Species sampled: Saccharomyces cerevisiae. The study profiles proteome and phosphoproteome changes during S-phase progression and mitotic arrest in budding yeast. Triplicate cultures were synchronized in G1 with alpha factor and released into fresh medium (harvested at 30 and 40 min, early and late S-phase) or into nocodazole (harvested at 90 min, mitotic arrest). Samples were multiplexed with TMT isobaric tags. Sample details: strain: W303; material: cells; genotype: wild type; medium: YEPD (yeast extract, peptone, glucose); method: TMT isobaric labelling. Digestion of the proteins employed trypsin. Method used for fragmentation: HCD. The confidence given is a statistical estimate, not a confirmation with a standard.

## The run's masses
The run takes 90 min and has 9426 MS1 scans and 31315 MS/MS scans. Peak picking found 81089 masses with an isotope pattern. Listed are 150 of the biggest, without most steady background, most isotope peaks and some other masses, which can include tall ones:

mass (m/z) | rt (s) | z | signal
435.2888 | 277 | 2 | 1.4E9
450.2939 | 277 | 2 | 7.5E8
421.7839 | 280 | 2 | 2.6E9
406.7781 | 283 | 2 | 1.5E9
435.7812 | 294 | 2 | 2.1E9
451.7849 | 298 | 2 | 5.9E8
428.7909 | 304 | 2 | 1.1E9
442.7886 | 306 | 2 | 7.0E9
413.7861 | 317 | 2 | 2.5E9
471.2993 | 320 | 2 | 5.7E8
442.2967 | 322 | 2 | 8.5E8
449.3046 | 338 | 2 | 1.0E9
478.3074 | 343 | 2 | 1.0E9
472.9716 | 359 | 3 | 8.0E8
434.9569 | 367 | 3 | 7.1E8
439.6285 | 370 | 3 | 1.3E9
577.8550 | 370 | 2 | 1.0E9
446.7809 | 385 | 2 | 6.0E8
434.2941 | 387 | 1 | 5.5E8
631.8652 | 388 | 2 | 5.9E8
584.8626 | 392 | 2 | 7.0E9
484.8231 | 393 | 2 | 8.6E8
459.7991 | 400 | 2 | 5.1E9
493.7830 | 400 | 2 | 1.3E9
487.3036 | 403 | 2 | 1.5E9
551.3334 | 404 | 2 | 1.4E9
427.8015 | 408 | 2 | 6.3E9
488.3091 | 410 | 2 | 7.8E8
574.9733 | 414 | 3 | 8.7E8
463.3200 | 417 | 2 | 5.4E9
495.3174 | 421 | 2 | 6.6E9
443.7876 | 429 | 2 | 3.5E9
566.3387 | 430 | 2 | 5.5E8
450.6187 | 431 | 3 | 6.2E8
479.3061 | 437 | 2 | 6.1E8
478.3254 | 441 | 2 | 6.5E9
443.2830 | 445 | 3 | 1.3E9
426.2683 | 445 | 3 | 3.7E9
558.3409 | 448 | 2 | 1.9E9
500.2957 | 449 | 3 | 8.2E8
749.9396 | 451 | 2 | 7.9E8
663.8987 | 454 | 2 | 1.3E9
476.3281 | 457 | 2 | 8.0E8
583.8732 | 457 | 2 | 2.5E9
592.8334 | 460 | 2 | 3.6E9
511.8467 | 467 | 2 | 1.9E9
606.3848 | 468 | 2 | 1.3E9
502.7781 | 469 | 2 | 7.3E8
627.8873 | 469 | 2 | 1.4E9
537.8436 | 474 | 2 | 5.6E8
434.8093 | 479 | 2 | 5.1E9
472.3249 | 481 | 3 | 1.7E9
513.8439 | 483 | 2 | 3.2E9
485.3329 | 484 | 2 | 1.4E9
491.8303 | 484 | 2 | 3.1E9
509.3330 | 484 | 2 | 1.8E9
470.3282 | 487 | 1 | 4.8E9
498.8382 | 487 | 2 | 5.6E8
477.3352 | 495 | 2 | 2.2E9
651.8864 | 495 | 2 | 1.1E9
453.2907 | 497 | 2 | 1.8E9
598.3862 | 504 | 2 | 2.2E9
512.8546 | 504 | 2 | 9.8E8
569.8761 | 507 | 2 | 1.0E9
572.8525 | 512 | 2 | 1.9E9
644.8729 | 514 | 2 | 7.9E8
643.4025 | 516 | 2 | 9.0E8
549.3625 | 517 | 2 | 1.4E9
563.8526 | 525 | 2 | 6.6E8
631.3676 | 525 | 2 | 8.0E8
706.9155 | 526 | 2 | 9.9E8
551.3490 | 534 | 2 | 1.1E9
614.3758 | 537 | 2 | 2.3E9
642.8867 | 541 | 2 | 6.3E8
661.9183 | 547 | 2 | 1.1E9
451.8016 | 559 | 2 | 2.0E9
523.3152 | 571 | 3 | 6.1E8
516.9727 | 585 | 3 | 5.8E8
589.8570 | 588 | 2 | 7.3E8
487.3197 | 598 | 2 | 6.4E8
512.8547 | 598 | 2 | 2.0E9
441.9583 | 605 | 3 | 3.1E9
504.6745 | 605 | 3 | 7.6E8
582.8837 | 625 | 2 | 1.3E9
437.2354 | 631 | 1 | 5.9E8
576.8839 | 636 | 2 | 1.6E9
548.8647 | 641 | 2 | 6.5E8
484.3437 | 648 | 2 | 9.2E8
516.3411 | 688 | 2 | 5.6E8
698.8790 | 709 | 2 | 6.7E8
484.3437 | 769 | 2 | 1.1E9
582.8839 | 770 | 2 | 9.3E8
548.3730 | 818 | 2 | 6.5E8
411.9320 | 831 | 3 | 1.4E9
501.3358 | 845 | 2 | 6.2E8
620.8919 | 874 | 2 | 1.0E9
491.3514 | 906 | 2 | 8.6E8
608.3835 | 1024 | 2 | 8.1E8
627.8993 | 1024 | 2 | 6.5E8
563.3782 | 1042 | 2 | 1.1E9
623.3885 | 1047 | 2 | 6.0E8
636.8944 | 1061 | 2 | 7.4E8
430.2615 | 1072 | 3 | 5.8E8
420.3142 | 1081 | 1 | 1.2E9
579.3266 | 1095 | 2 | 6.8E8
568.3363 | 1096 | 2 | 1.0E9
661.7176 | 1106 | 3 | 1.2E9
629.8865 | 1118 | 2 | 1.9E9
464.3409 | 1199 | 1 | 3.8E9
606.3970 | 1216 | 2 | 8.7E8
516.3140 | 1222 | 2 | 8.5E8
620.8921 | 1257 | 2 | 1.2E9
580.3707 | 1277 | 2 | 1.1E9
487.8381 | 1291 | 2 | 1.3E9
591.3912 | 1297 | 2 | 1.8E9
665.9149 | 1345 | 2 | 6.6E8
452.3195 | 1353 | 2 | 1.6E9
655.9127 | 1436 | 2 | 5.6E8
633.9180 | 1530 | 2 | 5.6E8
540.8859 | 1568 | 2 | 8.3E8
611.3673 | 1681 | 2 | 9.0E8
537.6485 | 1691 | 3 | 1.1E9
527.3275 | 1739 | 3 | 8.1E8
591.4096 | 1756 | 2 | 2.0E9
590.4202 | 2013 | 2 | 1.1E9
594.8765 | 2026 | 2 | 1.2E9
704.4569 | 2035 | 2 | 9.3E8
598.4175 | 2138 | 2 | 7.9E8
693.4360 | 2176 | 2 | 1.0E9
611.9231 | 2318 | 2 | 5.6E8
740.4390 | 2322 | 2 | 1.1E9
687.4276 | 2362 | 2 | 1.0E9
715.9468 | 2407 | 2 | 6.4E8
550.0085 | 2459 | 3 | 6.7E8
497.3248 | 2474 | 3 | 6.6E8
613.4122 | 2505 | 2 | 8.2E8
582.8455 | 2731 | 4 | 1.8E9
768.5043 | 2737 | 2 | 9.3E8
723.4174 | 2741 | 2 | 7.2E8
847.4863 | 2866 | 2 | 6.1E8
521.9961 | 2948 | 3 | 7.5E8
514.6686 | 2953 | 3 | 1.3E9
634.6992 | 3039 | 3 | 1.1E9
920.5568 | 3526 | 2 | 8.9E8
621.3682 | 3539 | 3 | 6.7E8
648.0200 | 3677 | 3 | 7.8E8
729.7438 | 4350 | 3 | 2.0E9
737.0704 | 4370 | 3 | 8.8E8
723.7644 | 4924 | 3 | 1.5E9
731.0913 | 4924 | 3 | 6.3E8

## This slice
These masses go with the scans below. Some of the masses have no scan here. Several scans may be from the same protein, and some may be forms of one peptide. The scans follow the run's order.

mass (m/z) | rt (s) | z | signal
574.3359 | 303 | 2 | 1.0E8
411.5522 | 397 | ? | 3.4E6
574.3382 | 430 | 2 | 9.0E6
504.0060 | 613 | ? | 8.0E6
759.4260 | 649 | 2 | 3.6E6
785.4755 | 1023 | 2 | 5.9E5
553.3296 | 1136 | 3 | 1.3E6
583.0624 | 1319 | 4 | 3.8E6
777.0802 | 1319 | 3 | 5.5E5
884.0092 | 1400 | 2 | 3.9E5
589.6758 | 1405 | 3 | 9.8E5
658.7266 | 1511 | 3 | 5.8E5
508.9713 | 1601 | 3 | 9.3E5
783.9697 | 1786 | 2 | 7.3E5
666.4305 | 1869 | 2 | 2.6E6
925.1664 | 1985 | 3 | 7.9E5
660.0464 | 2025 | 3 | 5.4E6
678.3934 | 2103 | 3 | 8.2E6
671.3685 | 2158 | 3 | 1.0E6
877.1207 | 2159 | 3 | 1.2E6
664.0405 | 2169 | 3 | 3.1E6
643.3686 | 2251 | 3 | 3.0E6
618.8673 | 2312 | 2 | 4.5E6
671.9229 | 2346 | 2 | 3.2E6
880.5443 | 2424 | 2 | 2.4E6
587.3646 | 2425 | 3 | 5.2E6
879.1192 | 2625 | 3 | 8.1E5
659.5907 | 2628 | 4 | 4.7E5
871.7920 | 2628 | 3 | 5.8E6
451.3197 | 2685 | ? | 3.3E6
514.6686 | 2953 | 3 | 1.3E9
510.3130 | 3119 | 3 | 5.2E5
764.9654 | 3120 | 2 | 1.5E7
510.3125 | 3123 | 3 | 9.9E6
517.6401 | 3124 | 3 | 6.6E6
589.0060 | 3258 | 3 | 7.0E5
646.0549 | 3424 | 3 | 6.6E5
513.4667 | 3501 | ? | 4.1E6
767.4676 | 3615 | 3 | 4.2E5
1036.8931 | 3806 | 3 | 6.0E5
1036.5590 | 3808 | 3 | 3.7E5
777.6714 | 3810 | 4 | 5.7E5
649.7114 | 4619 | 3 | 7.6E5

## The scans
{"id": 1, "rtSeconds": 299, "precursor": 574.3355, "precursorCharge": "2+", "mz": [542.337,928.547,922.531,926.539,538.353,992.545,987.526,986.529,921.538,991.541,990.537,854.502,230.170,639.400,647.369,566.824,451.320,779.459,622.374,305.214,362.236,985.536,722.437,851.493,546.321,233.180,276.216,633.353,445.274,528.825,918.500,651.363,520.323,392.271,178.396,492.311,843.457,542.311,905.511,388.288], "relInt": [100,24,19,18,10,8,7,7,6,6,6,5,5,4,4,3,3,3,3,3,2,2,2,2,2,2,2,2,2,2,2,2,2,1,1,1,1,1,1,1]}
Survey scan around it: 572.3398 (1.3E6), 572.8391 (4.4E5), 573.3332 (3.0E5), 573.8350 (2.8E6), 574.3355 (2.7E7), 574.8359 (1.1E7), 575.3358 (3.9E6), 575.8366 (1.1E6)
Annotation:
ion	m/z
y4	538.353
y5 +T	639.400
y5-17	622.374
b2-64	445.274
b3-64	546.321
precursor-64^2	542.337
cleaved tag	305.214
Rank 1: (tmtpro)-M(ox)GTLLHR [probable]
From: Coatomer subunit alpha (COP1, P53622)

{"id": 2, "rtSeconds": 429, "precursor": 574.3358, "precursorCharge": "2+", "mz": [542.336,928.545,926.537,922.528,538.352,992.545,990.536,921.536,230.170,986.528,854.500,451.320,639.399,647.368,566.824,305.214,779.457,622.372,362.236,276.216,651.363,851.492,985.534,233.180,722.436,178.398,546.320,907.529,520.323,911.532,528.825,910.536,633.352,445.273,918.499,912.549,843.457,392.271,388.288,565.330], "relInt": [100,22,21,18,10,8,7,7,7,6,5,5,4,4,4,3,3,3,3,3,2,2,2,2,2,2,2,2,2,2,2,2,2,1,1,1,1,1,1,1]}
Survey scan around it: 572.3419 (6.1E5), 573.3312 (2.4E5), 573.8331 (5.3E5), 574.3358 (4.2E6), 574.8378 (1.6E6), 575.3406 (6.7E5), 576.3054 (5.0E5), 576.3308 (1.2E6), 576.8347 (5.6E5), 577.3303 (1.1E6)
Annotation:
ion	m/z
y4	538.352
y5 +T	639.399
y5-17	622.372
b2-64	445.273
b3-64	546.320
precursor-64^2	542.336
precursor-18^2	565.330
cleaved tag	305.214
Rank 1: (tmtpro)-M(ox)GTLLHR [probable]
From: Coatomer subunit alpha (COP1, P53622)

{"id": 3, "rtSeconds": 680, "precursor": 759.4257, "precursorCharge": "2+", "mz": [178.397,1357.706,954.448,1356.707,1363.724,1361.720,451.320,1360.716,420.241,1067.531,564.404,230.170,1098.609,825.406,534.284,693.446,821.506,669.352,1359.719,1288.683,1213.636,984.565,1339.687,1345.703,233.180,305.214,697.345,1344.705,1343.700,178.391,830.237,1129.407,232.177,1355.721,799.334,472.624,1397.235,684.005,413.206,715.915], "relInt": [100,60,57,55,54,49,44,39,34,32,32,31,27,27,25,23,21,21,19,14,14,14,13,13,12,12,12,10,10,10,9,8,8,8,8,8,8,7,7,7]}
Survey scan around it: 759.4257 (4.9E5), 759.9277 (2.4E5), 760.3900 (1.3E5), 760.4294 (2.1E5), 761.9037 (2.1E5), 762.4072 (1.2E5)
Annotation:
ion	m/z
y1 +K(tmtpro)	451.320
y2 +L	564.404
y3 +E	693.446
y4 +Q	821.506
y5 +Y	984.565
y6 +N	1098.609
b1 +(tmtpro)-D	420.241
b2 +N	534.284
b3 +Y	697.345
b4 +Q	825.406
b5 +E	954.448
b6 +L	1067.531
a3	669.352
cleaved tag	305.214
Rank 1: (tmtpro)-DNYQELK(tmtpro) [confident]
From: Peroxiredoxin DOT5 (DOT5, P40553)

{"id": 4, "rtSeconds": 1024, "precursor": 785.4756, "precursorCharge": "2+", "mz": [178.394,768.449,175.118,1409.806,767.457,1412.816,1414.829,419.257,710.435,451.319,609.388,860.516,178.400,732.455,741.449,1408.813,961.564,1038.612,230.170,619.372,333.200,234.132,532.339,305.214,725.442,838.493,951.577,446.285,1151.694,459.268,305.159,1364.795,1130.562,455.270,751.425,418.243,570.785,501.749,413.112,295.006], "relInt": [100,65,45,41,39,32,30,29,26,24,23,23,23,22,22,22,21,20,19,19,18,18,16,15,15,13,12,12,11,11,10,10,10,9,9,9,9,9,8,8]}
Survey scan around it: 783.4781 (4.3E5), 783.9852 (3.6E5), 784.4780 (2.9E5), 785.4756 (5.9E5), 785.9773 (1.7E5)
Annotation:
ion	m/z
y1 +K(tmtpro)	451.319
y3 +GT	609.388
y4 +T	710.435
y5 +Q	838.493
y6 +L	951.577
y7 +S	1038.612
y8 +L	1151.694
b1 +(tmtpro)-N	419.257
b2 +L	532.339
b3 +S	619.372
b4 +L	732.455
b5 +Q	860.516
b6 +T	961.564
cleaved tag	305.214
Rank 1: (tmtpro)-NLSLQTGTK(tmtpro) [confident]
From: Cytochrome b-c1 complex subunit 1, mitochondrial (COR1, P07256)

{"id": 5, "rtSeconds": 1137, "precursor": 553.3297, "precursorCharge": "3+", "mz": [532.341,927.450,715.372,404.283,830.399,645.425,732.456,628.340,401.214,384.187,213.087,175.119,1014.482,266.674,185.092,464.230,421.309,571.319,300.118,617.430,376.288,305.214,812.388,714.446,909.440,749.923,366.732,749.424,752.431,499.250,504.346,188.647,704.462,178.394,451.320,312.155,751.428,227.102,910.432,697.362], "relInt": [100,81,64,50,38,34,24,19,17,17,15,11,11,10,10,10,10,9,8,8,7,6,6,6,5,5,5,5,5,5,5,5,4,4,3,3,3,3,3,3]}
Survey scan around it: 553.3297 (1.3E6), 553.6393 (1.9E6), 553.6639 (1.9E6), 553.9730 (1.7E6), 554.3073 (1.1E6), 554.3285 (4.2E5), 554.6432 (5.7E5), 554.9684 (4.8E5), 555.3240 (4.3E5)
Annotation: none
Rank 1: no reliable match

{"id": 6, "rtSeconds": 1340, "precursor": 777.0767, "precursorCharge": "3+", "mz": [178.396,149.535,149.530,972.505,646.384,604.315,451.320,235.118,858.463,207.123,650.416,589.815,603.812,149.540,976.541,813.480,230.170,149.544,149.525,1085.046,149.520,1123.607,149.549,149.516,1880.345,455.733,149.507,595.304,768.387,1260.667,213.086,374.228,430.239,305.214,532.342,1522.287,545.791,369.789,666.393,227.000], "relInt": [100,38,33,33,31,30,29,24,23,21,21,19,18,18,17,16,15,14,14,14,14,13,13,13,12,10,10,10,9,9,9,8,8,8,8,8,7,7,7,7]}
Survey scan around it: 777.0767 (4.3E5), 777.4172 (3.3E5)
Annotation:
ion	m/z
y1 +K(tmtpro)	451.320
y3 +AQ	650.416
y4 +Y	813.480
y5 +Y	976.541
y6 +F	1123.607
y7 +H	1260.667
b2 +(tmtpro)-LN	532.342
b3 +N	646.384
b5 +PD	858.463
b6 +N	972.505
b8^2 +PH	603.812
b8-17^2	595.304
cleaved tag	305.214
Rank 1: (tmtpro)-LNNPDNPHFYYAQK(tmtpro) [confident]
From: Chitin synthase 3 (CHS3, P29465)

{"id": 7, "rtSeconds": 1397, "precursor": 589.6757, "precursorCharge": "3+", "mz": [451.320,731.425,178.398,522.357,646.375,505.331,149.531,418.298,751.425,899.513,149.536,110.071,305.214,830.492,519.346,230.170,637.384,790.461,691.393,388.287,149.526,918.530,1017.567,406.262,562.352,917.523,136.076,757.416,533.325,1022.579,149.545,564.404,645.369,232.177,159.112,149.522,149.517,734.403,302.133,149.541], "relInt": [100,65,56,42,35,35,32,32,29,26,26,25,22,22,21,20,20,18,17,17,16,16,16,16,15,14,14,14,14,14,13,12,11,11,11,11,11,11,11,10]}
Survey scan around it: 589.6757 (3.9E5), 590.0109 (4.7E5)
Annotation:
ion	m/z
y1 +K(tmtpro)	451.320
y2 +A	522.357
y3 +D	637.384
y4 +N	751.425
b1 +(tmtpro)-I	418.298
b2 +S	505.331
b4 +PE	731.425
b5 +V	830.492
b6 +S	917.523
y4-17	734.403
b6-18	899.513
cleaved tag	305.214
b6 13C	918.530
Rank 1: (tmtpro)-ISPEVSVNDAK(tmtpro) [confident]
From: Peroxiredoxin DOT5 (DOT5, P40553)

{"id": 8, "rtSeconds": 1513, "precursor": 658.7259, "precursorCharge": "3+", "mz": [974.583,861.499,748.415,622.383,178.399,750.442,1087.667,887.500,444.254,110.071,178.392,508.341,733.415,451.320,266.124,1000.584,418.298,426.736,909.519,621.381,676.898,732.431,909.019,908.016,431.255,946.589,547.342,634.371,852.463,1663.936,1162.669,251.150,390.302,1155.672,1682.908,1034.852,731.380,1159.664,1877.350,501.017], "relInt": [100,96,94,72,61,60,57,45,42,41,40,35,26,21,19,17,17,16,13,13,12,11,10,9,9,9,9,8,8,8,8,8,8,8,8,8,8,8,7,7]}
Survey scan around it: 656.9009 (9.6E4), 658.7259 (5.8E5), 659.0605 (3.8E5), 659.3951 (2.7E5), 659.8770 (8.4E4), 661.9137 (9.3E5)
Annotation:
ion	m/z
y1 +K(tmtpro)	451.320
y2 +G	508.341
y3 +N	622.383
y4 +Q	750.442
y5 +H	887.500
y5^2	444.254
y6 +I	1000.584
b1 +(tmtpro)-I	418.298
b2 +E	547.342
b3 +S	634.371
b4 +N	748.415
b5 +I	861.499
b6 +L	974.583
b7 +I	1087.667
b9^2 +HQ	676.898
y4-18	732.431
y4-17	733.415
a1	390.302
a6	946.589
internal-IH	251.150
internal-HQ	266.124
imm(H)	110.071
Rank 1: (tmtpro)-IESNILIHQNGK(tmtpro) [confident]
From: Syntaxin VAM3 (VAM3, Q12241)

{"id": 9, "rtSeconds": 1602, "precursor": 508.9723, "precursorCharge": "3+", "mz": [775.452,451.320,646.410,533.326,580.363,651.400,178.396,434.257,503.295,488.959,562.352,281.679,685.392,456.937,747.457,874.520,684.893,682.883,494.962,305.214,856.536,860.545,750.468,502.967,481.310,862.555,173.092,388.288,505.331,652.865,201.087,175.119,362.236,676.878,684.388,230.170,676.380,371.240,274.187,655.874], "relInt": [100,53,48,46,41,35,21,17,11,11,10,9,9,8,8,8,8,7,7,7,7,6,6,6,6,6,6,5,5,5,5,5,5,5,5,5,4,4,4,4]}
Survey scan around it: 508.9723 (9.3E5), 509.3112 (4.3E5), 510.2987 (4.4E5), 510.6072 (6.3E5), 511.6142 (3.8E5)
Annotation:
ion	m/z
y1 +K(tmtpro)	451.320
y2 +E	580.363
y3 +A	651.400
y4 +V	750.468
b1 +(tmtpro)-E	434.257
b2 +V	533.326
b3 +L	646.410
b4 +E	775.452
b5 +V	874.520
y2-18	562.352
y2-18^2	281.679
a2	505.331
a4	747.457
internal-AE-28	173.092
internal-AE	201.087
cleaved tag	305.214
Rank 1: (tmtpro)-EVLEVAEK(tmtpro) [probable]
From: Peroxiredoxin DOT5 (DOT5, P40553)

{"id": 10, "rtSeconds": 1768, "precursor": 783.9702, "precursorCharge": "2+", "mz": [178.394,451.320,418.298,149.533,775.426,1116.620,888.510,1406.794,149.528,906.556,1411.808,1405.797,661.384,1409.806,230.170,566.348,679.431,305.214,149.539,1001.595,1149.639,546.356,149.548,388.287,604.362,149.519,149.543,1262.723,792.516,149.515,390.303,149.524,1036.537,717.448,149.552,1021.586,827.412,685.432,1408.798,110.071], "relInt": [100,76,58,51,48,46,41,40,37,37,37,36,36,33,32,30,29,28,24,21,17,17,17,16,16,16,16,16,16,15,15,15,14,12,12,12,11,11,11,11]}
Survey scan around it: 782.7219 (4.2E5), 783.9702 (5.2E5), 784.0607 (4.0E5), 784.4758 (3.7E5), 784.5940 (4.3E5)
Annotation:
ion	m/z
y1 +K(tmtpro)	451.320
y2 +D	566.348
y3 +I	679.431
y4 +I	792.516
y5 +N	906.556
y6 +D	1021.586
y7 +Q	1149.639
b1 +(tmtpro)-L	418.298
b2 +Q	546.356
b3 +D	661.384
b4 +N	775.426
b5 +I	888.510
b6 +I	1001.595
b7 +D	1116.620
a1	390.303
cleaved tag	305.214
Rank 1: (tmtpro)-LQDNIIDK(tmtpro) [confident]
From: LSM complex subunit LSM4 (LSM4, P40070)

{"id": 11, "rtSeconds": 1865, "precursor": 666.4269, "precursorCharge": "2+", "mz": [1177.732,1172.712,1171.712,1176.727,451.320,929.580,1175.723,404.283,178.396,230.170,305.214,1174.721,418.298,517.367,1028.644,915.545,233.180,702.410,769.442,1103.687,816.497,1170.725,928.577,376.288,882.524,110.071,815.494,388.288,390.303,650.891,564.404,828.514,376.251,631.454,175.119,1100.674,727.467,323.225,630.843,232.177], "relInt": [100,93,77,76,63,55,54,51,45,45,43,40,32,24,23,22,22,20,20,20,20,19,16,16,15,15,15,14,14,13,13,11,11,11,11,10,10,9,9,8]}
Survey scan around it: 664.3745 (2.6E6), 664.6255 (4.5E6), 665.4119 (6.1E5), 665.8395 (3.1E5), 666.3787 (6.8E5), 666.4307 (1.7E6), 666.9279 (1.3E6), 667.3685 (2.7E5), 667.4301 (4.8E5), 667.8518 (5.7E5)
Annotation:
ion	m/z
y1 +R	175.119
y5	702.410
y6 +L	815.494
y7 +L	928.577
b1 +(tmtpro)-V	404.283
b2 +L	517.367
b5-17	828.514
a1	376.288
cleaved tag	305.214
Rank 1: (tmtpro)-VLLSQRRR [possible]
From: Chitin synthase 3 (CHS3, P29465), if the peptide is right

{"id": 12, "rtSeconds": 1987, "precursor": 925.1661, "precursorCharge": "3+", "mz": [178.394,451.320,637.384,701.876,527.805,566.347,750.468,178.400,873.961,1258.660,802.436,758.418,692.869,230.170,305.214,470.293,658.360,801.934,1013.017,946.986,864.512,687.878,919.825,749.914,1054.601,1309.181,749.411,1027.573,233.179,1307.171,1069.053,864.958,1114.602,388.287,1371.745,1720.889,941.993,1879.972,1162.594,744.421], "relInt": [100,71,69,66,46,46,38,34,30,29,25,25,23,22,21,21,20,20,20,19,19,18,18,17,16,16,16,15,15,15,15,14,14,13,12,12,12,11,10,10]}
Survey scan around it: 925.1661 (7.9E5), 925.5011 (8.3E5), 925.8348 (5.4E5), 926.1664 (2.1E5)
Annotation:
ion	m/z
y1 +K(tmtpro)	451.320
y2 +D	566.347
y3 +A	637.384
y4 +L	750.468
y5 +N	864.512
y6 +Y	1027.573
y7 +S	1114.602
y9 +SG	1258.660
y10 +L	1371.745
b3^2 +(tmtpro)-K(tmtpro)SD	470.293
b4 +D	1054.601
b4^2	527.805
b6^2 +FN	658.360
b7^2 +S	701.876
b8^2 +L	758.418
b9^2 +S	801.934
b11^2 +GS	873.961
b14^2 +YNL	1069.053
b7-18^2	692.869
b8-18^2	749.411
b11-18^2	864.958
b12-17^2	946.986
cleaved tag	305.214
b8-18^2 13C	749.914
b9^2 13C	802.436
Rank 1: (tmtpro)-K(tmtpro)SDDFNSLSGSYNLADK(tmtpro) [confident]
From: Essential nuclear protein 1 (ENP1, P38333)

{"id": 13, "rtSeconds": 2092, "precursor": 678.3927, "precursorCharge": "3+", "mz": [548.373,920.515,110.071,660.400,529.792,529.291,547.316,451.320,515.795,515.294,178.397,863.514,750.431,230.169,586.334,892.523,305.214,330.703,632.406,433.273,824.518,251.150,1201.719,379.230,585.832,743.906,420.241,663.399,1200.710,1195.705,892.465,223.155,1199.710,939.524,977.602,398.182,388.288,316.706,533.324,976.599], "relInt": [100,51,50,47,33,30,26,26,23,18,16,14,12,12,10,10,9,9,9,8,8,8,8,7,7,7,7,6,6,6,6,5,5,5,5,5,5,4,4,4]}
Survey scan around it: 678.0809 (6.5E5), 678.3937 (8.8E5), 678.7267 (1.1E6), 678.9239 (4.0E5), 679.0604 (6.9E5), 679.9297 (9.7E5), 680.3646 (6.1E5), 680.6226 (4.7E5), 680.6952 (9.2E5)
Annotation:
ion	m/z
y1 +K(tmtpro)	451.320
y2 +P	548.373
y3 +D	663.399
y4 +S	750.431
y5 +L	863.514
y6 +L	976.599
b1 +(tmtpro)-Q	433.273
b2 +N	547.316
b3 +L	660.400
b5 +PY	920.515
b6^2 +H	529.291
b7^2 +L	585.832
a3	632.406
a5	892.523
internal-HL-28	223.155
internal-HL	251.150
internal-PYH	398.182
imm(H)	110.071
cleaved tag	305.214
b6^2 13C	529.792
b7^2 13C	586.334
y6 13C	977.602
Rank 1: (tmtpro)-QNLPYHLLSDPK(tmtpro) [confident]
From: Peroxiredoxin DOT5 (DOT5, P40553)

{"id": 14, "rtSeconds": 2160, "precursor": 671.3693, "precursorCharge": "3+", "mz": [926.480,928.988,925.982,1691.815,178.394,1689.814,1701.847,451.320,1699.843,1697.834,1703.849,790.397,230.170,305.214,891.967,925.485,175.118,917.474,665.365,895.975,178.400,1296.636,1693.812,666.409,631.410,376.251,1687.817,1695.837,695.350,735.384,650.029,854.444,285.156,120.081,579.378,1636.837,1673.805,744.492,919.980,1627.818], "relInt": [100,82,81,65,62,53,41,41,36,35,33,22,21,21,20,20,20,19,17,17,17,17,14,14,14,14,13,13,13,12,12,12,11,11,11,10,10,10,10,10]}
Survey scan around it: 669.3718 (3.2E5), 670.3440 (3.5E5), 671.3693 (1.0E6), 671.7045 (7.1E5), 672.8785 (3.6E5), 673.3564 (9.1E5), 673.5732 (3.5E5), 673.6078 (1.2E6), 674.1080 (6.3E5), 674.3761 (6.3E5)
Annotation: none
Rank 1: unidentified

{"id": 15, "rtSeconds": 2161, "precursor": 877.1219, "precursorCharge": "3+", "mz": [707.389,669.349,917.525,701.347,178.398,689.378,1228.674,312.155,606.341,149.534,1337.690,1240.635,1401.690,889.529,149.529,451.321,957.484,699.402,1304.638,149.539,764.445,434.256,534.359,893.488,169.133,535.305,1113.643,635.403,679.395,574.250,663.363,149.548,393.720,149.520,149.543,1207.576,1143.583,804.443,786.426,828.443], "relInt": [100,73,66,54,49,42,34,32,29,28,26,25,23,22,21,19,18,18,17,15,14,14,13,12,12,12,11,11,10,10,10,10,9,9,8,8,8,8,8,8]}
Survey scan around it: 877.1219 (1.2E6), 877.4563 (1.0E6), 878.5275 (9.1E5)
Annotation:
ion	m/z
y1 +K(tmtpro)	451.321
y3 +TM(ox)	699.402
y4 +E	828.443
y5 +E	957.484
y7 +SY	1207.576
y8 +P	1304.638
y9 +P	1401.690
y9^2	701.347
b1 +(tmtpro)-E	434.256
b2 +T	535.305
b3 +A	606.341
b4 +T	707.389
b5 +P	804.443
b6 +L	917.525
b8 +PV	1113.643
b9 +D	1228.674
y2-64	534.359
y3-64	635.403
y4-64	764.445
y5-64	893.488
y7-64	1143.583
y8-64	1240.635
y9-64	1337.690
y9-64^2	669.349
b4-18	689.378
b5-18	786.426
a4	679.395
a6	889.529
internal-PVD	312.155
internal-PPSYE	574.250
Rank 1: (tmtpro)-ETATPLPVDPPSYEETM(ox)K(tmtpro) [confident]
From: Uncharacterized protein YDR461C-A (YDR461C-A, Q2V2P7)

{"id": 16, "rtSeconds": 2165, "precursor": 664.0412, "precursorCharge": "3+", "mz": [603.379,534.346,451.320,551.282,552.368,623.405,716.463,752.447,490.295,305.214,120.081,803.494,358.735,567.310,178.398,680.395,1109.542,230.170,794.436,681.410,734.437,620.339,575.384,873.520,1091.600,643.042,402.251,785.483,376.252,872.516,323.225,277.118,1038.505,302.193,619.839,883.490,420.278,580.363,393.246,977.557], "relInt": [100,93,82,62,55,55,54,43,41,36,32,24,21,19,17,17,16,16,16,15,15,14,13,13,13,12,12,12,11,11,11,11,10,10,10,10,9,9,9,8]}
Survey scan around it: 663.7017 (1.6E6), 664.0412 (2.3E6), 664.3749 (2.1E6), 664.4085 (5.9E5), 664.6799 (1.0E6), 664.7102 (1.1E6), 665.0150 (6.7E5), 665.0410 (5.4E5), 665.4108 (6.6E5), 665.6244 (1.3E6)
Annotation:
ion	m/z
y1 +K(tmtpro)	451.320
y2 +T	552.368
y3 +A	623.405
y4 +E	752.447
b1 +(tmtpro)-A	376.252
b2 +N	490.295
b3 +L	603.379
b4 +L	716.463
b5 +S	803.494
b7 +SS	977.557
b8 +N	1091.600
y4-18	734.437
b5-18	785.483
b6-18	872.516
a3	575.384
internal-FE	277.118
imm(F)	120.081
cleaved tag	305.214
Rank 1: (tmtpro)-ANLLSSSNFEATK(tmtpro) [confident]
From: Cytochrome b-c1 complex subunit 1, mitochondrial (COR1, P07256)

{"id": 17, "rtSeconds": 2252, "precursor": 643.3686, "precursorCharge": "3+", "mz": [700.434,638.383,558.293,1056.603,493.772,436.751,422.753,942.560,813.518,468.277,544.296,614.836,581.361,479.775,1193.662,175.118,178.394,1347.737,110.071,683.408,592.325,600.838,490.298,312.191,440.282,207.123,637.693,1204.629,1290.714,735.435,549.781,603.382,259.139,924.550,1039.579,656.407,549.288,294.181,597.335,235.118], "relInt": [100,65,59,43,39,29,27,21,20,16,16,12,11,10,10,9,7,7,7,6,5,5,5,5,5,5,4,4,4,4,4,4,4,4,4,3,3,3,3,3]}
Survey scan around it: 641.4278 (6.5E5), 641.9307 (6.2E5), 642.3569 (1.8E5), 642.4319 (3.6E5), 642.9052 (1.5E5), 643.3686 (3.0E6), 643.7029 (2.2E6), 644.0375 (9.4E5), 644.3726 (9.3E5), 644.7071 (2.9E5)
Annotation:
ion	m/z
y1 +R	175.118
y4 +TLT	490.298
y5 +L	603.382
y6 +P	700.434
y7 +I	813.518
y8 +E	942.560
y9 +N	1056.603
y10 +H	1193.662
y10^2	597.335
y11 +P	1290.714
y12 +G	1347.737
b1 +(tmtpro)-Y	468.277
b2 +L	581.361
b3 +G	638.383
b4 +P	735.435
b5^2 +H	436.751
b6^2 +N	493.772
b7^2 +E	558.293
b8^2 +I	614.836
y2-17	259.139
y6-17	683.408
y8-18	924.550
y9-17	1039.579
b7-18^2	549.288
b7-17^2	549.781
a1	440.282
precursor-17^3	637.693
internal-PH-28	207.123
internal-PH	235.118
internal-PLT-18	294.181
internal-PLT	312.191
imm(H)	110.071
Rank 1: (tmtpro)-YLGPHNEIPLTLTR [confident]
From: Regulatory protein SWI6 (SWI6, P09959)

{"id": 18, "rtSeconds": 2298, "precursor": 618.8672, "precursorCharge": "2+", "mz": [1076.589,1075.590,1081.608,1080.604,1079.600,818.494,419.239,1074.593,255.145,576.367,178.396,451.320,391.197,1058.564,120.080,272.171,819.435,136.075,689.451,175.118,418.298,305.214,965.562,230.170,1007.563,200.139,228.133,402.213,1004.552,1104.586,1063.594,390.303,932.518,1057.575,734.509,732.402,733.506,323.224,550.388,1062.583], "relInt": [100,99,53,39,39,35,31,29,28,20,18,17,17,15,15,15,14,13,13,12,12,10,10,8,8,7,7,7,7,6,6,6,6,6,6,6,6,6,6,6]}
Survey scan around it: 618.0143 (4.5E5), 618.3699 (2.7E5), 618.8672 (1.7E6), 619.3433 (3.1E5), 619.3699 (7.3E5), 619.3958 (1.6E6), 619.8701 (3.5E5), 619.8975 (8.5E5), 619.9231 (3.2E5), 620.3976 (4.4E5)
Annotation:
ion	m/z
y1 +R	175.118
y2 +P	272.171
y3 +F	419.239
y6 +AIE	732.402
y7 +S	819.435
b1 +(tmtpro)-L	418.298
b3 +SA	576.367
b4 +I	689.451
b5 +E	818.494
b6 +F	965.562
y2-17	255.145
y3-17	402.213
a1	390.303
imm(F)	120.080
cleaved tag	305.214
Rank 1: (tmtpro)-LSAIEFPR [confident]
From: Zinc-regulated transporter 1 (ZRT1, P32804)

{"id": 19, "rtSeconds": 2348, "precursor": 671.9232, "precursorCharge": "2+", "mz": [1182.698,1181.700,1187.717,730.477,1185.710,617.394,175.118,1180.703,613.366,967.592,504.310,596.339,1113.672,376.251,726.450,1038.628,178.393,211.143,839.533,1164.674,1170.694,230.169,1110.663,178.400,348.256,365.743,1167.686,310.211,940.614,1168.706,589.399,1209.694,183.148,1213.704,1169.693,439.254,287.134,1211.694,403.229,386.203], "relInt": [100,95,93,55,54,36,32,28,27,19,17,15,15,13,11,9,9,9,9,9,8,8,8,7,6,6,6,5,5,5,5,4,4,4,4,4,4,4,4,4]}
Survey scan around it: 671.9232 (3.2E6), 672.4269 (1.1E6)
Annotation:
ion	m/z
y1 +R	175.118
y3 +VE	403.229
y5 +PL	613.366
y6 +I	726.450
y7 +L	839.533
y8 +Q	967.592
b1 +(tmtpro)-A	376.251
b2 +Q	504.310
b3 +L	617.394
b4 +I	730.477
b6 +PL	940.614
y2-17	287.134
y3-17	386.203
y5-17	596.339
a1	348.256
a3	589.399
internal-PLV	310.211
internal-PLVE	439.254
Rank 1: (tmtpro)-AQLIPLVER [confident]
From: SAGA complex subunit NGG1 (NGG1, P32494)

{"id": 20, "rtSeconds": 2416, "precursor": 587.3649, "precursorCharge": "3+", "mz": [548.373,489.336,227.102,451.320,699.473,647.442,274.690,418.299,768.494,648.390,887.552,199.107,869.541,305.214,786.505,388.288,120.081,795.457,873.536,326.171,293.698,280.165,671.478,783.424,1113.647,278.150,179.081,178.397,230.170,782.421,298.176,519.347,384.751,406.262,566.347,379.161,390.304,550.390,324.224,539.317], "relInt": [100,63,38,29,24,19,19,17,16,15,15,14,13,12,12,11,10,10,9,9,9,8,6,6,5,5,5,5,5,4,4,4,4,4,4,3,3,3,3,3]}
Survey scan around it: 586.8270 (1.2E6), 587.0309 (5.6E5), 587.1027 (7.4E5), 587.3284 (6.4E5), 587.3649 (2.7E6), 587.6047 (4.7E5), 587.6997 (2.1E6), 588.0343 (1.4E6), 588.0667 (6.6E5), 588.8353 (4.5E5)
Annotation:
ion	m/z
y1 +K(tmtpro)	451.320
y2 +P	548.373
y2^2	274.690
y3 +V	647.442
y3^2	324.224
y5 +PE	873.536
b1 +(tmtpro)-L	418.299
b2 +A	489.336
b4 +PI	699.473
b5 +S	786.505
b6 +T	887.552
b8 +PE	1113.647
b5-18	768.494
b6-18	869.541
a1	390.304
a4	671.478
internal-TP	199.107
internal-PE	227.102
internal-PIS-18	280.165
internal-PIS	298.176
internal-PEV	326.171
cleaved tag	305.214
Rank 1: (tmtpro)-LAPISTPEVPK(tmtpro) [confident]
From: Peroxiredoxin DOT5 (DOT5, P40553)

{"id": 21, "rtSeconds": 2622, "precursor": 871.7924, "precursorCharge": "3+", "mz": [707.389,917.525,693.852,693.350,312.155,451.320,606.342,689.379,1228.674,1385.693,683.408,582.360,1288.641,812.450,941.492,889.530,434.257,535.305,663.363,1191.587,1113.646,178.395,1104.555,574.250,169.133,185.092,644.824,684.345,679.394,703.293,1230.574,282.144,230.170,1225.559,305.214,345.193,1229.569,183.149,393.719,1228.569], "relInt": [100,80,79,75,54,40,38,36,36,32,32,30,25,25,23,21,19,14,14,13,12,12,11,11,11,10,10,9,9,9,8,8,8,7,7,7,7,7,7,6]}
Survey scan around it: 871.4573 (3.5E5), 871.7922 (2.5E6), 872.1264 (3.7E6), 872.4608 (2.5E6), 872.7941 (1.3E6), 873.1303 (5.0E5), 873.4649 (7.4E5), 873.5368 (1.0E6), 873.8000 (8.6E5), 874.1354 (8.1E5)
Against scan 15, the neutral mass is about 15.99 Da lighter. The peaks in common include scan 15's b1, b2, b3, b4, b6, b8, b9 and y1. Shifted by that mass: scan 15's y3 to 683.408, y4 to 812.450, y5 to 941.492, y7 to 1191.587, y8 to 1288.641.
Annotation:
ion	m/z
y1 +K(tmtpro)	451.320
y2 +M	582.360
y3 +T	683.408
y4 +E	812.450
y5 +E	941.492
y6 +Y	1104.555
y7 +S	1191.587
y8 +P	1288.641
y8^2	644.824
y9 +P	1385.693
y9^2	693.350
b1 +(tmtpro)-E	434.257
b2 +T	535.305
b3 +A	606.342
b4 +T	707.389
b6 +PL	917.525
b8 +PV	1113.646
b9 +D	1228.674
y9-18^2	684.345
b4-18	689.379
a4	679.394
a6	889.530
internal-PS	185.092
internal-PPS	282.144
internal-PVD	312.155
internal-PPSYE	574.250
internal-PPSYEE	703.293
cleaved tag	305.214
y9^2 13C	693.852
Rank 1: (tmtpro)-ETATPLPVDPPSYEETMK(tmtpro) [confident]
From: Uncharacterized protein YDR461C-A (YDR461C-A, Q2V2P7)

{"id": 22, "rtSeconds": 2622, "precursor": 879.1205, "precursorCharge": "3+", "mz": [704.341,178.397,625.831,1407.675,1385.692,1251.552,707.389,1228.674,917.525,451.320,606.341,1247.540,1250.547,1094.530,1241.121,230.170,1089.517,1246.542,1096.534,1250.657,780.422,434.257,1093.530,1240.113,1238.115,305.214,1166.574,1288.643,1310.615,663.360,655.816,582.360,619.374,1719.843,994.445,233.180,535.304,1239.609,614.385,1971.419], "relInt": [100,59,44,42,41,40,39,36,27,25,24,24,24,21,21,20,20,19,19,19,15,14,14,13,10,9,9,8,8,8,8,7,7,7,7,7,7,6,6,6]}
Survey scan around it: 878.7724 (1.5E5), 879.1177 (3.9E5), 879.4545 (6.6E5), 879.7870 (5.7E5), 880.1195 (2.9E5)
Against scan 21, the neutral mass is about 21.98 Da heavier. The peaks in common include that scan's b1, b2, b3, b4, b6, b9, y1 and y2. Moved by the same mass, divided by the ion's charge: that scan's y8 to 1310.615, y8^2 to 655.816, y9 to 1407.675, y9^2 to 704.341.
Annotation:
ion	m/z
y1 +K(tmtpro)	451.320
y2 +M	582.360
y8	1310.615
y8^2	655.816
y9 +P	1407.675
y9^2	704.341
b1 +(tmtpro)-E	434.257
b2 +T	535.304
b3 +A	606.341
b4 +T	707.389
b6 +PL	917.525
b9 +PVD	1228.674
cleaved tag	305.214
Rank 1: (tmtpro)-ETATPLPVDPPSYEETMK(tmtpro), carrying a sodium ion in place of a proton (+21.982 Da) at an undetermined site [probable]
From: Uncharacterized protein YDR461C-A (YDR461C-A, Q2V2P7)

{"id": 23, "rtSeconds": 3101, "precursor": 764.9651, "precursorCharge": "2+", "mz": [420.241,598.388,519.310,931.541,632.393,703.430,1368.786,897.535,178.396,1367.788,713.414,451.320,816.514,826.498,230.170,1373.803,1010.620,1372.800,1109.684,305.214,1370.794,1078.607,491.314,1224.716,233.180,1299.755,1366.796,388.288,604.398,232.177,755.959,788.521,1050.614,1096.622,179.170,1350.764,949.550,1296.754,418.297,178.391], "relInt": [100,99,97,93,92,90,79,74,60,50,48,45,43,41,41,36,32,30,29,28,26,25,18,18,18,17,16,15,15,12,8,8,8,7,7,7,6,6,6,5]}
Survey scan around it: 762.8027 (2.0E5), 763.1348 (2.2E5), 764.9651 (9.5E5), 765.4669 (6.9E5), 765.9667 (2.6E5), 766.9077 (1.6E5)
Annotation:
ion	m/z
y1 +K(tmtpro)	451.320
y2 +F	598.388
y3 +D	713.414
y4 +L	826.498
y5 +A	897.535
y6 +I	1010.620
y7 +V	1109.684
b1 +(tmtpro)-D	420.241
b2 +V	519.310
b3 +I	632.393
b4 +A	703.430
b5 +L	816.514
b6 +D	931.541
b7 +F	1078.607
a2	491.314
a3	604.398
a5	788.521
a7	1050.614
precursor-18^2	755.959
cleaved tag	305.214
Rank 1: (tmtpro)-DVIALDFK(tmtpro) [confident]
From: Protein FMP52, mitochondrial (FMP52, P40008)

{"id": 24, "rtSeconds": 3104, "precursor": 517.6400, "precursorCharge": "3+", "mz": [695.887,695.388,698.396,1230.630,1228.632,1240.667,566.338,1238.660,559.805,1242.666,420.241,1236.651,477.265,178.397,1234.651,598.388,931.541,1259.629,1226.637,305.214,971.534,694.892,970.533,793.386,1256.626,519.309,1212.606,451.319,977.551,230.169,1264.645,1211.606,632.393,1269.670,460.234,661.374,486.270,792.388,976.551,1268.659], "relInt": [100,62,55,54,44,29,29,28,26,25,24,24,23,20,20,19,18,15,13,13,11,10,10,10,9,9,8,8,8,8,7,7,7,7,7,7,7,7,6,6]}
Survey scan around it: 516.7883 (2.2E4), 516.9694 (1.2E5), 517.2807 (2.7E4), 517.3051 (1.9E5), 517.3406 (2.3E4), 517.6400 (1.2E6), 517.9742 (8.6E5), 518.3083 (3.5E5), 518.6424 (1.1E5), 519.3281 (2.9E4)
Annotation:
ion	m/z
y1 +K(tmtpro)	451.319
y2 +F	598.388
y7^2	566.338
b1 +(tmtpro)-D	420.241
b2 +V	519.309
b3 +I	632.393
cleaved tag	305.214
Rank 1: (tmtpro)-DVIALDFK(tmtpro) + a sodium ion in place of a proton (+21.982 Da) (site open) [possible]
From: Protein FMP52, mitochondrial (FMP52, P40008), if the peptide is right

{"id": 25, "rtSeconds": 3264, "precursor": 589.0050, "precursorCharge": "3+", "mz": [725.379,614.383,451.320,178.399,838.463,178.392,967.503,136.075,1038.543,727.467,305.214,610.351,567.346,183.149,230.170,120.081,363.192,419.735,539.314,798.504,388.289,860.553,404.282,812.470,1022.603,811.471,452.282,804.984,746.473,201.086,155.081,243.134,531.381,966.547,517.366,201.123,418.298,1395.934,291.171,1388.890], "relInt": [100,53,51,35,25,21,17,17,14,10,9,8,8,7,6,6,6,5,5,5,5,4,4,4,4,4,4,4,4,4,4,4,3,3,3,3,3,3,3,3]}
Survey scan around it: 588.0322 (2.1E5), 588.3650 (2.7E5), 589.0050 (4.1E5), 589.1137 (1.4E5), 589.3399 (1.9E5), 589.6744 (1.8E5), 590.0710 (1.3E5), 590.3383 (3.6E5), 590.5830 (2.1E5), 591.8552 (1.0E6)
Annotation:
ion	m/z
y1 +K(tmtpro)	451.320
y2 +Y	614.383
y3 +L	727.467
y4 +A	798.504
b1 +(tmtpro)-F	452.282
b2 +S	539.314
b3 +A	610.351
b4 +D	725.379
b5 +I	838.463
b6 +E	967.503
b7 +A	1038.543
internal-EA	201.086
internal-IE	243.134
imm(F)	120.081
imm(Y)	136.075
cleaved tag	305.214
Rank 1: (tmtpro)-FSADIEALYK(tmtpro) [confident]
From: Transaldolase NQM1 (NQM1, P53228)

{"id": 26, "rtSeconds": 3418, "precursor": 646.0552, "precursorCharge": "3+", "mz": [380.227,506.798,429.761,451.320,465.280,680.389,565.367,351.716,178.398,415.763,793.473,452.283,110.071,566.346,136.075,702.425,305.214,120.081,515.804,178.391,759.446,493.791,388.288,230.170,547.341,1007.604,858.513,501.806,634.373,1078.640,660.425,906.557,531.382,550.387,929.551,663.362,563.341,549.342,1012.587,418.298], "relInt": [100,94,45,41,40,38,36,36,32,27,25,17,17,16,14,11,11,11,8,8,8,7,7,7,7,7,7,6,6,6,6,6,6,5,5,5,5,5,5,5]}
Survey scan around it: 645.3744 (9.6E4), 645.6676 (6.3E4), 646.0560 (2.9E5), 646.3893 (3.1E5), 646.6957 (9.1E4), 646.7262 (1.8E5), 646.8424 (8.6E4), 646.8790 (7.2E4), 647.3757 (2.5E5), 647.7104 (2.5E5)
Annotation:
ion	m/z
y1 +K(tmtpro)	451.320
y2 +D	566.346
y3 +N	680.389
y4 +L	793.473
y5 +L	906.557
y6 +T	1007.604
y7 +A	1078.640
b1 +(tmtpro)-F	452.283
b2 +I	565.367
b3 +H	702.425
b3^2	351.716
b4 +G	759.446
b4^2	380.227
b5 +V	858.513
b5^2	429.761
b6 +A	929.551
b6^2	465.280
b7^2 +T	515.804
y3-17	663.362
b7-18	1012.587
b7-18^2	506.798
b8-18^2	563.341
imm(H)	110.071
imm(F)	120.081
cleaved tag	305.214
Rank 1: (tmtpro)-FIHGVATLLNDK(tmtpro) [confident]
From: Vacuolar transporter chaperone complex subunit 4 (VTC4, P47075)

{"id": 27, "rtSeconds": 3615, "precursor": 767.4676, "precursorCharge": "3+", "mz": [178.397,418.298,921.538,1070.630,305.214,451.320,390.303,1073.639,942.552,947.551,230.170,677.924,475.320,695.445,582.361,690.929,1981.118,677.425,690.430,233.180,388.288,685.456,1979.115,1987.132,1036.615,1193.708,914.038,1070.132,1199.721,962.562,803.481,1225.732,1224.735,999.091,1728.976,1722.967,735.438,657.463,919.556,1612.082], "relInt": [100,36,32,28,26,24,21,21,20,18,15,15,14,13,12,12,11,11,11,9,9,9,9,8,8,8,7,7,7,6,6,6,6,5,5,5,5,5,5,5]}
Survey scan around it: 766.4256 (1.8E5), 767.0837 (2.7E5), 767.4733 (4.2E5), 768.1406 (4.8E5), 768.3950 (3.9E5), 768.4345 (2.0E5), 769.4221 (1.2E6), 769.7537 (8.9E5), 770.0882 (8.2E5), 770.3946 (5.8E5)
Annotation:
ion	m/z
y1 +K(tmtpro)	451.320
y2 +M	582.361
y3 +I	695.445
y5 +PE	921.538
y6^2 +K(tmtpro)	677.425
b1 +(tmtpro)-I	418.298
b2 +G	475.320
b4 +PL	685.456
b6 +FD	947.551
b7^2 +K(tmtpro)	690.430
b9^2 +PE	803.481
a1	390.303
a4	657.463
a6	919.556
cleaved tag	305.214
y6^2 13C	677.924
b7^2 13C	690.929
Rank 1: (tmtpro)-IGPLFDK(tmtpro)PEIMK(tmtpro) [confident]
From: SAGA complex subunit NGG1 (NGG1, P32494)

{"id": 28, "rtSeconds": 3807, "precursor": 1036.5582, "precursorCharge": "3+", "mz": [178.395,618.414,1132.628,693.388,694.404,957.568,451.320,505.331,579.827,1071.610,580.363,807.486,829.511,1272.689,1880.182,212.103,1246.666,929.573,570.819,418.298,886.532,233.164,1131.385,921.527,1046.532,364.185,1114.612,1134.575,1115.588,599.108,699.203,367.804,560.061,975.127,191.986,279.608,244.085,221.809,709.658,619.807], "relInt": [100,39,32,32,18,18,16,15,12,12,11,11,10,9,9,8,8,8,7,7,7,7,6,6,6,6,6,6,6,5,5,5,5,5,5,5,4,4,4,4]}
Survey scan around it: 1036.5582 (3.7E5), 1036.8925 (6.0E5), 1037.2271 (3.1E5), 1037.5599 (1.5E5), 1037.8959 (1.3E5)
Annotation:
ion	m/z
y1 +K(tmtpro)	451.320
y2 +E	580.363
y3 +N	694.404
y4 +L	807.486
y5 +N	921.527
y7 +PN	1132.628
y8 +N	1246.666
b1 +(tmtpro)-L	418.298
b2 +S	505.331
b3 +L	618.414
b5 +PN	829.511
b6 +G	886.532
b7 +A	957.568
b8 +N	1071.610
b10 +SN	1272.689
y7-18	1114.612
a7	929.573
internal-PN	212.103
Rank 1: (tmtpro)-LSLPNGANSNLFIDTNPNNLNEK(tmtpro) [confident]
From: Zinc finger protein MSN2 (MSN2, P33748)

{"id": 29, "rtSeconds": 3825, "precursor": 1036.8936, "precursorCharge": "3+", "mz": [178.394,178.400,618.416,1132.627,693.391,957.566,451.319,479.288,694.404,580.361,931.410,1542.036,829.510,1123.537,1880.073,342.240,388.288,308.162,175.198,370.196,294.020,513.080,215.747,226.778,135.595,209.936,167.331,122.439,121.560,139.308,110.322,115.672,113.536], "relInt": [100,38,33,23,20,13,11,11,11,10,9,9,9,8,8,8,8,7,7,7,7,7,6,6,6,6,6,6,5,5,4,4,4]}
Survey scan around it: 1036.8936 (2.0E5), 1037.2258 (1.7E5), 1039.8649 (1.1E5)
Annotation:
ion	m/z
y1 +K(tmtpro)	451.319
y2 +E	580.361
y3 +N	694.404
y7	1132.627
b3 +(tmtpro)-LSL	618.416
b5 +PN	829.510
b7 +GA	957.566
Rank 1: (tmtpro)-LSLPNGANSNLFIDTNPNNLNEK(tmtpro) at M+1 [probable]
From: Zinc finger protein MSN2 (MSN2, P33748)

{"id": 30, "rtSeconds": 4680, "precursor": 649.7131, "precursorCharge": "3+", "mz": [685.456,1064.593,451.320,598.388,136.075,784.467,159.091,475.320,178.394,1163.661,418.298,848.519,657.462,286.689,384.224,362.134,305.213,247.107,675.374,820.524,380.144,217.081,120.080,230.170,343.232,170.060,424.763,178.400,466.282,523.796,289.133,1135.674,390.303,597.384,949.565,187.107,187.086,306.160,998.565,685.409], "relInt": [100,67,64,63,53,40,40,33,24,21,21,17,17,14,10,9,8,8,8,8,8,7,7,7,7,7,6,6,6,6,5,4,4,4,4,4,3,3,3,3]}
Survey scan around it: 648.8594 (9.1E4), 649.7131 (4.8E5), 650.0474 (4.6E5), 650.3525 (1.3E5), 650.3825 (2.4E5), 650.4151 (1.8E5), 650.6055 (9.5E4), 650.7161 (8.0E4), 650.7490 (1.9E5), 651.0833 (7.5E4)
Annotation:
ion	m/z
y1 +K(tmtpro)	451.320
y2 +F	598.388
y3 +W	784.467
y5 +DV	998.565
b1 +(tmtpro)-L	418.298
b2 +G	475.320
b4 +PL	685.456
b5 +Y	848.519
b6 +T	949.565
b7 +D	1064.593
b8 +V	1163.661
y3-17^2	384.224
a1	390.303
a4	657.462
a5	820.524
a8	1135.674
internal-TD	217.081
internal-YTD-18	362.134
internal-YTD	380.144
imm(F)	120.080
imm(Y)	136.075
imm(W)	159.091
cleaved tag	305.213
Rank 1: (tmtpro)-LGPLYTDVWFK(tmtpro) [confident]
From: SAGA complex subunit NGG1 (NGG1, P32494)

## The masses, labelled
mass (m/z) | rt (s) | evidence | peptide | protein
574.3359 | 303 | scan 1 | (tmtpro)-M(ox)GTLLHR | COP1
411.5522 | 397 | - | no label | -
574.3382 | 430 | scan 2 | (tmtpro)-M(ox)GTLLHR | COP1
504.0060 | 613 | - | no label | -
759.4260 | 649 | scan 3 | (tmtpro)-DNYQELK(tmtpro) | DOT5
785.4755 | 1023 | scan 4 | (tmtpro)-NLSLQTGTK(tmtpro) | COR1
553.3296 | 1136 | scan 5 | no label | -
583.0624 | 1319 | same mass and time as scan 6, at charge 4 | (tmtpro)-LNNPDNPHFYYAQK(tmtpro) | CHS3
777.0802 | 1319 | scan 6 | (tmtpro)-LNNPDNPHFYYAQK(tmtpro) | CHS3
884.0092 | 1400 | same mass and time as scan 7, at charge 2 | (tmtpro)-ISPEVSVNDAK(tmtpro) | DOT5
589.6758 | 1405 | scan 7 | (tmtpro)-ISPEVSVNDAK(tmtpro) | DOT5
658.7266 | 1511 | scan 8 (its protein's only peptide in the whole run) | (tmtpro)-IESNILIHQNGK(tmtpro) | VAM3 (rests on one peptide)
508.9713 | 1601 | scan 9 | (tmtpro)-EVLEVAEK(tmtpro) | DOT5
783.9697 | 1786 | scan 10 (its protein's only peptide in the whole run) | (tmtpro)-LQDNIIDK(tmtpro) | LSM4 (rests on one peptide)
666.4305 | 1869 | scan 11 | (tmtpro)-VLLSQRRR (only a guess) | CHS3, if the peptide is right
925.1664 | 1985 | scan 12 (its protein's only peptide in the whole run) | (tmtpro)-K(tmtpro)SDDFNSLSGSYNLADK(tmtpro) | ENP1 (rests on one peptide)
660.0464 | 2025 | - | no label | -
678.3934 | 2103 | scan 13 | (tmtpro)-QNLPYHLLSDPK(tmtpro) | DOT5
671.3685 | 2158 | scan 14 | no label | -
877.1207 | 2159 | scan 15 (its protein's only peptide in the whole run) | (tmtpro)-ETATPLPVDPPSYEETM(ox)K(tmtpro) | YDR461C-A (rests on one peptide)
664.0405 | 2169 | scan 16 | (tmtpro)-ANLLSSSNFEATK(tmtpro) | COR1
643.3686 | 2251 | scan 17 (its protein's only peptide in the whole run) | (tmtpro)-YLGPHNEIPLTLTR | SWI6 (rests on one peptide)
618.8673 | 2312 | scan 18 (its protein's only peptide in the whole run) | (tmtpro)-LSAIEFPR | ZRT1 (rests on one peptide)
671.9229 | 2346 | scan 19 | (tmtpro)-AQLIPLVER | NGG1
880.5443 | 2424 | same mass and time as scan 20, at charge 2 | (tmtpro)-LAPISTPEVPK(tmtpro) | DOT5
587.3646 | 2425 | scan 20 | (tmtpro)-LAPISTPEVPK(tmtpro) | DOT5
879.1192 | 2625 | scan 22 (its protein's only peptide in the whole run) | (tmtpro)-ETATPLPVDPPSYEETMK(tmtpro) + a sodium ion in place of a proton (+21.982 Da) (site open) | YDR461C-A (rests on one peptide)
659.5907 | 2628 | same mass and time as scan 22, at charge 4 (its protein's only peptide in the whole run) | (tmtpro)-ETATPLPVDPPSYEETMK(tmtpro) plus a sodium ion in place of a proton (+21.982 Da), site not determined | YDR461C-A (rests on one peptide)
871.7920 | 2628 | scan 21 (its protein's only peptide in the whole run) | (tmtpro)-ETATPLPVDPPSYEETMK(tmtpro) | YDR461C-A (rests on one peptide)
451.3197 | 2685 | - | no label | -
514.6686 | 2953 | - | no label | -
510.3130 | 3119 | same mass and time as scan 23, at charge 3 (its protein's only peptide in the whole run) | (tmtpro)-DVIALDFK(tmtpro) | FMP52 (rests on one peptide)
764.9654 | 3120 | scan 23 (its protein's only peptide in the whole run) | (tmtpro)-DVIALDFK(tmtpro) | FMP52 (rests on one peptide)
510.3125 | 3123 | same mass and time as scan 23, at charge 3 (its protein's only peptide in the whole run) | (tmtpro)-DVIALDFK(tmtpro) | FMP52 (rests on one peptide)
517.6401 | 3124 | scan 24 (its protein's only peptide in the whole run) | (tmtpro)-DVIALDFK(tmtpro) and a sodium ion in place of a proton (+21.982 Da), position not fixed by the fragments (only a guess) | FMP52, if the peptide is right (rests on one peptide)
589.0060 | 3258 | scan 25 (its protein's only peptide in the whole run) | (tmtpro)-FSADIEALYK(tmtpro) | NQM1 (rests on one peptide)
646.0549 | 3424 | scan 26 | (tmtpro)-FIHGVATLLNDK(tmtpro) | VTC4
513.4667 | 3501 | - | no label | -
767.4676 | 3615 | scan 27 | (tmtpro)-IGPLFDK(tmtpro)PEIMK(tmtpro) | NGG1
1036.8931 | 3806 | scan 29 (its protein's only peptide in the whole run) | (tmtpro)-LSLPNGANSNLFIDTNPNNLNEK(tmtpro) at M+1 | MSN2 (rests on one peptide)
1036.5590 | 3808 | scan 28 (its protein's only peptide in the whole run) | (tmtpro)-LSLPNGANSNLFIDTNPNNLNEK(tmtpro) | MSN2 (rests on one peptide)
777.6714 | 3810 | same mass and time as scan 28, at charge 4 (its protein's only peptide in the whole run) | (tmtpro)-LSLPNGANSNLFIDTNPNNLNEK(tmtpro) | MSN2 (rests on one peptide)
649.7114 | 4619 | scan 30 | (tmtpro)-LGPLYTDVWFK(tmtpro) | NGG1

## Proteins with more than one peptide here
- Scans 3, 7, 9, 13 and 20: 5 peptides of Peroxiredoxin DOT5 (DOT5, P40553). These scans cover residues 25-35, 116-122, 145-156, 192-202 and 204-211 of its 215 residues.
- Scans 4 and 16: 2 peptides of Cytochrome b-c1 complex subunit 1, mitochondrial (COR1, P07256). These scans cover residues 129-141 and 227-235 of its 457 residues.
- Scans 19, 27 and 30: 3 peptides of SAGA complex subunit NGG1 (NGG1, P32494). These scans cover residues 345-355, 574-582 and 657-668 of its 702 residues.